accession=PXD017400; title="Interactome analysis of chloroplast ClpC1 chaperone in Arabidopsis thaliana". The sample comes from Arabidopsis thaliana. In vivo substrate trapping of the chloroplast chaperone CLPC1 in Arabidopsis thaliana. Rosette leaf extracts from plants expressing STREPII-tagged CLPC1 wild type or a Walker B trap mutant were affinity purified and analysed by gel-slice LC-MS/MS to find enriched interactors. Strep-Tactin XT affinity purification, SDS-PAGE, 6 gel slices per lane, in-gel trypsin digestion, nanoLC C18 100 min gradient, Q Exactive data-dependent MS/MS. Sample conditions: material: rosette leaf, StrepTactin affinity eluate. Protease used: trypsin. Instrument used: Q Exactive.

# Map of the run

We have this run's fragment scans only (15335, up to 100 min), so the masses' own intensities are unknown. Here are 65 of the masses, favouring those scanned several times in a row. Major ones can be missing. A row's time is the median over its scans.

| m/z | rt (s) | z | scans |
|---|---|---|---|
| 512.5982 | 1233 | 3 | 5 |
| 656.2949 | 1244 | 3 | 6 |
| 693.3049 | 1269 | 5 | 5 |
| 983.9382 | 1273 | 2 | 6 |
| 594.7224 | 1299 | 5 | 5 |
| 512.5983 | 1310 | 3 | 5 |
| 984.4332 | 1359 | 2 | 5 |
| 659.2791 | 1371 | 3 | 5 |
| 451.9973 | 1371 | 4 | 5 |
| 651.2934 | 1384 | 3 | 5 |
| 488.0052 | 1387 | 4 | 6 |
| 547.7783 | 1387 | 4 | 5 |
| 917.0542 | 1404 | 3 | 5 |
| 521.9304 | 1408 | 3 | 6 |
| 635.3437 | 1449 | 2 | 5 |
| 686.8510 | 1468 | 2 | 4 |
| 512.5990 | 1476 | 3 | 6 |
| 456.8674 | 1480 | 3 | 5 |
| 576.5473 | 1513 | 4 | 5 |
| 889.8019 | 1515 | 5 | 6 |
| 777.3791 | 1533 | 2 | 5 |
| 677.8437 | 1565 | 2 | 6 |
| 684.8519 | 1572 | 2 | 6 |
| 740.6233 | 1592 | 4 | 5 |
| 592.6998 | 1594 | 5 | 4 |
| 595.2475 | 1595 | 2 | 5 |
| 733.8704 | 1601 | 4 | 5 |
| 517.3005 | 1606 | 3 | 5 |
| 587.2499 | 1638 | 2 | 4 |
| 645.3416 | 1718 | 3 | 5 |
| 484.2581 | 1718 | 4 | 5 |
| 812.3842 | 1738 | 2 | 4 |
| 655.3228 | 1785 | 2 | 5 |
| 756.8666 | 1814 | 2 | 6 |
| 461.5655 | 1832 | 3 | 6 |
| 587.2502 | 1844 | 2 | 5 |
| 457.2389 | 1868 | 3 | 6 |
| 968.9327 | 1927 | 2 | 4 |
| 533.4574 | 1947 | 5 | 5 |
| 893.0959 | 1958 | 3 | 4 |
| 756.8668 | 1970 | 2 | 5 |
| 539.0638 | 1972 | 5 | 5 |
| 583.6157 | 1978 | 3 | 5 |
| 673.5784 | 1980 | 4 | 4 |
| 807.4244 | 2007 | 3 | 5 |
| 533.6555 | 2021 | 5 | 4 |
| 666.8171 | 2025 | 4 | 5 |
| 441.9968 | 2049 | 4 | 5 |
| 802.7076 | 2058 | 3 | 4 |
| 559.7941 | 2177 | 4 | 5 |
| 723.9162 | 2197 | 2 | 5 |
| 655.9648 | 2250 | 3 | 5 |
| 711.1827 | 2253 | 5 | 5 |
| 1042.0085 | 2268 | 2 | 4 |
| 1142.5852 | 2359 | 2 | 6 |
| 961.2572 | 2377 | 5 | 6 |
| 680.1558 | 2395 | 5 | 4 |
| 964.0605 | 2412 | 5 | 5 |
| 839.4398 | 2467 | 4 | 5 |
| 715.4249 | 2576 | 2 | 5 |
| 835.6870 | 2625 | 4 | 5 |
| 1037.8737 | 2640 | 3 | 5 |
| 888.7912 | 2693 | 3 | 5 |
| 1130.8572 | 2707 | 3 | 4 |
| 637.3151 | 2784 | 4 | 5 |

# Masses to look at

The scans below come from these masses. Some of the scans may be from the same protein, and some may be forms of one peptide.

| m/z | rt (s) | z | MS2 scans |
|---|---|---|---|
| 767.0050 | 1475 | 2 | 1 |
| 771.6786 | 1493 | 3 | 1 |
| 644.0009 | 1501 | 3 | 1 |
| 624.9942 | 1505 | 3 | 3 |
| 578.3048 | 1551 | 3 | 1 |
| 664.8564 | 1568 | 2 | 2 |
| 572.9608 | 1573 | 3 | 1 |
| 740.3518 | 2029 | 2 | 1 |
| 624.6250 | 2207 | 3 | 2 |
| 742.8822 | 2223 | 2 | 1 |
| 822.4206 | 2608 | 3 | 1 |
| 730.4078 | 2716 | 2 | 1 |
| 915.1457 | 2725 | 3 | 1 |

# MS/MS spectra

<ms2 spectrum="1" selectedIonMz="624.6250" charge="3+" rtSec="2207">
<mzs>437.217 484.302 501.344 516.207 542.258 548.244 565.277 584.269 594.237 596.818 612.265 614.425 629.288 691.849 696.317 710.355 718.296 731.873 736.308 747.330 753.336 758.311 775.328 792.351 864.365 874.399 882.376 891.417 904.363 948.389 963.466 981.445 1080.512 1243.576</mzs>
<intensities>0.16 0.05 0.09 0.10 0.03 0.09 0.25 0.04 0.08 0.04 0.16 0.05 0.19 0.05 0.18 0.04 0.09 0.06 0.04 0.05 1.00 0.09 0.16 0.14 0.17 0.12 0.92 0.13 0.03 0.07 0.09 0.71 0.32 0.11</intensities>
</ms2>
Candidate peptides:
#1 SAENNLYVVEGMQFDR [99%]
Fragment annotation: 437.217 -> y3; 516.207 -> b5; 548.244 -> y4-NH3; 565.277 -> y4; 612.265 -> b6-NH3; 629.288 -> b6; 696.317 -> y5; 736.308 -> y6-NH3; 753.336 -> y6; 775.328 -> b7-NH3; 792.351 -> b7; 864.365 -> y7-H2O; 874.399 -> b8-NH3; 882.376 -> y7; 891.417 -> b8; 981.445 -> y8; 1080.512 -> y9; 1243.576 -> y10

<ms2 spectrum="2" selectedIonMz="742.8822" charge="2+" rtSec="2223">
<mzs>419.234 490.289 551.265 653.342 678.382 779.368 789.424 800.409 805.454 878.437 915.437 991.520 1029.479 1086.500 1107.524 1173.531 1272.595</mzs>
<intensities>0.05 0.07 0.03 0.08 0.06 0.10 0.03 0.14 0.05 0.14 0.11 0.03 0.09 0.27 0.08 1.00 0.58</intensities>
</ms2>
Candidate peptides:
#1 VLVSGNDFYAFPR [99%]
Fragment annotation: 653.342 -> y5; 800.409 -> y6; 915.437 -> y7; 1029.479 -> y8; 1086.500 -> y9; 1173.531 -> y10; 1272.595 -> y11

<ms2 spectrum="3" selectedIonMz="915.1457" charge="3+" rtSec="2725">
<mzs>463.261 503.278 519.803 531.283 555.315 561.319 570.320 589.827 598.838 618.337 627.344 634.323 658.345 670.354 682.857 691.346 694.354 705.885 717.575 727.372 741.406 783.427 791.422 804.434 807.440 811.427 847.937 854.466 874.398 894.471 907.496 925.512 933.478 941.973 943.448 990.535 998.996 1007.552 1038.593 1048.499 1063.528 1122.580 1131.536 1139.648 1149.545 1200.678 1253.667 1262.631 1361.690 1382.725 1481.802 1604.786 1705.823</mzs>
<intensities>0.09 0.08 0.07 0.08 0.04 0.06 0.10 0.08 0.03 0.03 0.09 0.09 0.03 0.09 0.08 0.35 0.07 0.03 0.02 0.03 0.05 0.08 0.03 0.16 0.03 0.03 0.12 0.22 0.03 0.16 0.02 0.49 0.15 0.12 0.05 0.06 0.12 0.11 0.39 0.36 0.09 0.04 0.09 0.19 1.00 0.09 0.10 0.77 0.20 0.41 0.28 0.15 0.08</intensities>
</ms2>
Candidate peptides:
#1 KANLQDLAALTGGEVITDELGMNLEK [99%]
Fragment annotation: 463.261 -> b9^2+; 503.278 -> y4; 519.803 -> b10^2+; 555.315 -> b5; 561.319 -> b11-H2O^2+; 570.320 -> b11^2+; 589.827 -> b12-H2O^2+; 598.838 -> b12^2+; 618.337 -> b13-H2O^2+; 627.344 -> b13^2+; 634.323 -> y5; 670.354 -> b6; 682.857 -> b14-H2O^2+; 691.346 -> y6; 741.406 -> b15^2+; 783.427 -> b7; 804.434 -> y7; 854.466 -> b8; 907.496 -> b9-H2O; 925.512 -> b9; 933.478 -> y8; 1038.593 -> b10; 1048.499 -> y9; 1131.536 -> y10-H2O; 1139.648 -> b11; 1149.545 -> y10; 1253.667 -> b13; 1262.631 -> y11; 1361.690 -> y12; 1382.725 -> b14; 1481.802 -> b15; 1604.786 -> y15; 1705.823 -> y16

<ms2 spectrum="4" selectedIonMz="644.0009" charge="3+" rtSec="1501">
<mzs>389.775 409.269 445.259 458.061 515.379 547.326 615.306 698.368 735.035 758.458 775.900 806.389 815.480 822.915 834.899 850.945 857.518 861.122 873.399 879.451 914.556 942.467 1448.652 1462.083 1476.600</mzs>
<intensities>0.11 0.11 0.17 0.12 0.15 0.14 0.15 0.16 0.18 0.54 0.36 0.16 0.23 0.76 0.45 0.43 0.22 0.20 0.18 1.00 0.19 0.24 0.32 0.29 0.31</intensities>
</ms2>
Candidate peptides:
#1 ATLDNDEEK(cam)VGADIVKR [15%]
#2 ATLDNDEEKVGAD(cam)IVKR [5%]
#3 ATLDNDE(cam)EKVGADIVKR [5%]
#4 ATLDNDEE(cam)KVGADIVKR [5%]
These differ only in where the modification sits.
Fragment annotation (top candidate): 758.458 -> y7; 822.915 -> y14^2+; 857.518 -> y8; 879.451 -> y15^2+

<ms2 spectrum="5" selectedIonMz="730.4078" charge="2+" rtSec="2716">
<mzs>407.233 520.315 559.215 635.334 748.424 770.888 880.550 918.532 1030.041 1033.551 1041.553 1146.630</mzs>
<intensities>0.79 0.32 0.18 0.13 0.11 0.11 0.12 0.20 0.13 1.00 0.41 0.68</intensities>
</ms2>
Candidate peptides:
#1 EAIIDGLLDLPYK [99%]
Fragment annotation: 407.233 -> y3; 520.315 -> y4; 635.334 -> y5; 748.424 -> y6; 918.532 -> y8; 1033.551 -> y9; 1146.630 -> y10

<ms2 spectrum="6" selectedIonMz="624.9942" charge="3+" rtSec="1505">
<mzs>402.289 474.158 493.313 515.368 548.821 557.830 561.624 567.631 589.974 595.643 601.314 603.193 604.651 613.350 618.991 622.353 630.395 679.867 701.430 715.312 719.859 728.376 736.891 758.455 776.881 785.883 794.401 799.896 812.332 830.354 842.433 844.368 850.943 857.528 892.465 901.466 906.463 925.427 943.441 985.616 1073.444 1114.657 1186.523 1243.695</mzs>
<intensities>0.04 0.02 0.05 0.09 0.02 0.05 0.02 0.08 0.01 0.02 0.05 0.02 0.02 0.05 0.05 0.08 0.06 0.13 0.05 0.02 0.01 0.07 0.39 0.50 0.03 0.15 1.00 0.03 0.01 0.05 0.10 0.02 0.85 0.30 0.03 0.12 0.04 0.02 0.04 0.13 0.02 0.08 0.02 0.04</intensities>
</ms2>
Candidate peptides:
#1 ATLDNDEEKVGADIVKR [99%]
Fragment annotation: 402.289 -> y3; 493.313 -> y9^2+; 515.368 -> y4; 548.821 -> y10-H2O^2+; 557.830 -> y10^2+; 567.631 -> y15^3+; 601.314 -> y16^3+; 613.350 -> y11-H2O^2+; 618.991 -> parent-H2O^3+; 622.353 -> y11^2+; 630.395 -> y5; 679.867 -> y12^2+; 701.430 -> y6; 728.376 -> y13-NH3^2+; 736.891 -> y13^2+; 758.455 -> y7; 776.881 -> b15-H2O^2+; 785.883 -> b15^2+; 794.401 -> y14^2+; 842.433 -> y15-NH3^2+; 850.943 -> y15^2+; 857.528 -> y8; 892.465 -> y16-H2O^2+; 901.466 -> y16^2+; 985.616 -> y9; 1114.657 -> y10; 1243.695 -> y11

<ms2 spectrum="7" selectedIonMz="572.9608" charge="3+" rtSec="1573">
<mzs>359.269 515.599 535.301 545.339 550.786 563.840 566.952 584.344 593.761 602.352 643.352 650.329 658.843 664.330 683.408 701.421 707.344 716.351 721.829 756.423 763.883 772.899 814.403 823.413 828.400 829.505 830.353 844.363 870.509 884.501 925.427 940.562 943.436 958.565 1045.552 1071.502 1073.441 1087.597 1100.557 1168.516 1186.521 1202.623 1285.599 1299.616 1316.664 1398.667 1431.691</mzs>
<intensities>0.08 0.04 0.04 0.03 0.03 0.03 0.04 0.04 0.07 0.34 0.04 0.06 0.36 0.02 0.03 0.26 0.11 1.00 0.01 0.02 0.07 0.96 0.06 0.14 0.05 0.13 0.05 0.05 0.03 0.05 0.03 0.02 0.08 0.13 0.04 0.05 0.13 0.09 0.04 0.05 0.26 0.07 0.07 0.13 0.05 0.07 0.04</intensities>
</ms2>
Compared with scan 6, the neutral mass is about 156.10 Da lighter. Moved by the same mass: that scan's y4 to 359.269 (y3 here), y6 to 545.339 (y5 here), y7 to 602.352 (y6 here), y8 to 701.421 (y7 here), y9 to 829.505 (y8 here).
Candidate peptides:
#1 ATLDNDEEKVGADIVK [99%]
Fragment annotation: 359.269 -> y3; 515.599 -> y14^3+; 535.301 -> y10-H2O^2+; 545.339 -> y5; 566.952 -> parent-H2O^3+; 584.344 -> y6-H2O; 602.352 -> y6; 650.329 -> y12-NH3^2+; 658.843 -> y12^2+; 683.408 -> y7-H2O; 701.421 -> y7; 707.344 -> y13-H2O^2+; 716.351 -> y13^2+; 763.883 -> y14-H2O^2+; 772.899 -> y14^2+; 814.403 -> y15-H2O^2+; 823.413 -> y15^2+; 829.505 -> y8; 940.562 -> y9-H2O; 958.565 -> y9; 1087.597 -> y10; 1202.623 -> y11; 1316.664 -> y12; 1431.691 -> y13

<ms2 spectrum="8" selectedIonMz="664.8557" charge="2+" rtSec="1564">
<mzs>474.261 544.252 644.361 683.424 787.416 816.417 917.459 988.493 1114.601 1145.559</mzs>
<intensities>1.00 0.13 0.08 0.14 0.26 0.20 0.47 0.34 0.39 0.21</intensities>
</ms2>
Candidate peptides:
#1 LNLATGDAVPETK [90%]
Fragment annotation: 474.261 -> y4; 644.361 -> y6; 816.417 -> y8; 917.459 -> y9; 988.493 -> y10

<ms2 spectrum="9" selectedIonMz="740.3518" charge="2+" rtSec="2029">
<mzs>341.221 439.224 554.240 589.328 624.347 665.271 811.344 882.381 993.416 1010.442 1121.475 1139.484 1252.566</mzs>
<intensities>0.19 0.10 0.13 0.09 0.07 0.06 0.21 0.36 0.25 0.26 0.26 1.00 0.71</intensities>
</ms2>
Candidate peptides:
#1 NLIEQAEQDYEK [99%]
Fragment annotation: 341.221 -> b3; 554.240 -> y4; 665.271 -> y5-NH3; 811.344 -> y6; 882.381 -> y7; 993.416 -> y8-NH3; 1010.442 -> y8; 1121.475 -> y9-H2O; 1139.484 -> y9; 1252.566 -> y10

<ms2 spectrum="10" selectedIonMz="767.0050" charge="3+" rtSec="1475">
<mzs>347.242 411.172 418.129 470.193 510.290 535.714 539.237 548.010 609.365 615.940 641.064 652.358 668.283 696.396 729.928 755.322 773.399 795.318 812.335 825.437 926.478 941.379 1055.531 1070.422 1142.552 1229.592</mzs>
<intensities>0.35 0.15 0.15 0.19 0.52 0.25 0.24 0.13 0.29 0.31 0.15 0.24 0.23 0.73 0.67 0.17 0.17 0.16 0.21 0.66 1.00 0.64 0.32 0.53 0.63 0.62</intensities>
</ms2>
Candidate peptides:
#1 LHC(cam)QESGEESSETESVYSLK [99%]
Fragment annotation: 510.290 -> y4; 535.714 -> b9^2+; 539.237 -> b4; 609.365 -> y5; 668.283 -> b5; 696.396 -> y6; 755.322 -> b6; 795.318 -> b7-NH3; 812.335 -> b7; 825.437 -> y7; 926.478 -> y8; 941.379 -> b8; 1055.531 -> y9; 1070.422 -> b9; 1142.552 -> y10; 1229.592 -> y11

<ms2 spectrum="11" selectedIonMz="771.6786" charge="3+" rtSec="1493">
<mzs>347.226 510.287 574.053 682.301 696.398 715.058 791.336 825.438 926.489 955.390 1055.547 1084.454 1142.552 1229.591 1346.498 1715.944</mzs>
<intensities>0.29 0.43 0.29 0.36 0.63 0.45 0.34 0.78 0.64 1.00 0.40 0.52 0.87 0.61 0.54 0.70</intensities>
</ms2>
Candidate peptides:
#1 LHC(cam)QE(me)SGEESSETESVYSLK [35%]
Fragment annotation: 347.226 -> y3; 510.287 -> y4; 682.301 -> b5; 696.398 -> y6; 825.438 -> y7; 926.489 -> y8; 955.390 -> b8; 1084.454 -> b9; 1142.552 -> y10; 1229.591 -> y11

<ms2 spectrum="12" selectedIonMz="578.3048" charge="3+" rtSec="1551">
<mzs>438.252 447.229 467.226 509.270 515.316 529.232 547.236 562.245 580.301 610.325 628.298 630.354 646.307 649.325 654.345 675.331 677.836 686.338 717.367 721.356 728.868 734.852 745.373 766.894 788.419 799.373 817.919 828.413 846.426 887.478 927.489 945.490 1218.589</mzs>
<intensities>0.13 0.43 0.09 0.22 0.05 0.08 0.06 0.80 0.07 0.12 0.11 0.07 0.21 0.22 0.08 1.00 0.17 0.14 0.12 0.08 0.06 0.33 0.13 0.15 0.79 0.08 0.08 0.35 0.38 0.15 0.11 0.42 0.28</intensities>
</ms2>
Candidate peptides:
#1 VTVSKDDTVILDGAGDK [99%]
Fragment annotation: 447.229 -> y5; 515.316 -> b5; 562.245 -> y6; 630.354 -> b6; 675.331 -> y7; 717.367 -> y14^2+; 745.373 -> b7; 766.894 -> y15^2+; 788.419 -> y8; 828.413 -> b8-H2O; 846.426 -> b8; 887.478 -> y9; 927.489 -> b9-H2O; 945.490 -> b9; 1218.589 -> y12

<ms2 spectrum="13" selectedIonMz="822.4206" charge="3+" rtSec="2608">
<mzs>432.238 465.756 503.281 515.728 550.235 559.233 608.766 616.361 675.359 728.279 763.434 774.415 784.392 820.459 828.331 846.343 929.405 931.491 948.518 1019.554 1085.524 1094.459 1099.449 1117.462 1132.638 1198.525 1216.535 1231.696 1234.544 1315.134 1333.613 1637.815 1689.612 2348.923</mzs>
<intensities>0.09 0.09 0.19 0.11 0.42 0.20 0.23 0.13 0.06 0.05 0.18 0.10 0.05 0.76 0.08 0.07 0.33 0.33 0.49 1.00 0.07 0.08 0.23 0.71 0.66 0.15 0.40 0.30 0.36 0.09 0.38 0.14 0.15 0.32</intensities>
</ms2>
Candidate peptides:
#1 TN(deam)DLAGDGTTTSVVLAQGFIAEGVK [80%]
Fragment annotation: 432.238 -> y4; 465.756 -> y9-H2O^2+; 503.281 -> y5; 616.361 -> y6; 728.279 -> b8-NH3; 763.434 -> y7; 820.459 -> y8; 828.331 -> b9-H2O; 846.343 -> b9; 931.491 -> y9-NH3; 948.518 -> y9; 1019.554 -> y10; 1117.462 -> b12-H2O; 1132.638 -> y11; 1216.535 -> b13-H2O; 1231.696 -> y12; 1234.544 -> b13; 1333.613 -> b14

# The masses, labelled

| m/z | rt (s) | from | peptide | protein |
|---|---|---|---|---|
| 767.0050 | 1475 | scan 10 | LHC(cam)QESGEESSETESVYSLK | UBP6 |
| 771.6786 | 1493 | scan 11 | LHC(cam)QE(me)SGEESSETESVYSLK (only a guess) | UBP6, if the peptide is right |
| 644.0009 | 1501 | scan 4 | ATLDNDEEK(cam)VGADIVKR (only a guess) | CPN60B1, if the peptide is right |
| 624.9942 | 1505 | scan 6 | ATLDNDEEKVGADIVKR | CPN60B1 |
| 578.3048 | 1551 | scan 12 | VTVSKDDTVILDGAGDK | CPN60 |
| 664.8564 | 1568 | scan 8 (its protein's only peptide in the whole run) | LNLATGDAVPETK | COG7 (rests on one peptide) |
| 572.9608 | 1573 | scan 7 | ATLDNDEEKVGADIVK | CPN60B1 |
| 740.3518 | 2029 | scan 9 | NLIEQAEQDYEK | CPN60B1 (or a close relative) |
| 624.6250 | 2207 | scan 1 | SAENNLYVVEGMQFDR | CPN60B1 (or a close relative) |
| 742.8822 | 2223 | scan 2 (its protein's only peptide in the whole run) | VLVSGNDFYAFPR | MAB16.20 (rests on one peptide) |
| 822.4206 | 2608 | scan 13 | TN(deam)DLAGDGTTTSVVLAQGFIAEGVK (uncertain) | CPN60B1 (or a close relative), if the peptide is right |
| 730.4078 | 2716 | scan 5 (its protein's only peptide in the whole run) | EAIIDGLLDLPYK | GFAT1 (rests on one peptide) |
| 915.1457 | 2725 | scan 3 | KANLQDLAALTGGEVITDELGMNLEK | CPN60 |

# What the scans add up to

- Scans 1, 6, 7 and 9: 4 peptides of Chaperonin 60 subunit beta 1, chloroplastic (CPN60B1, P21240). These scans cover residues 236-251, 405-416 and 485-501 of its 600 residues. 2 of the peptides could also come from a close relative. Scans 4 and 13 may belong here too.
- Scans 3 and 12: 2 peptides of Chaperonin CPN60, mitochondrial (CPN60, P29197). These scans cover residues 316-341 and 353-369 of its 577 residues.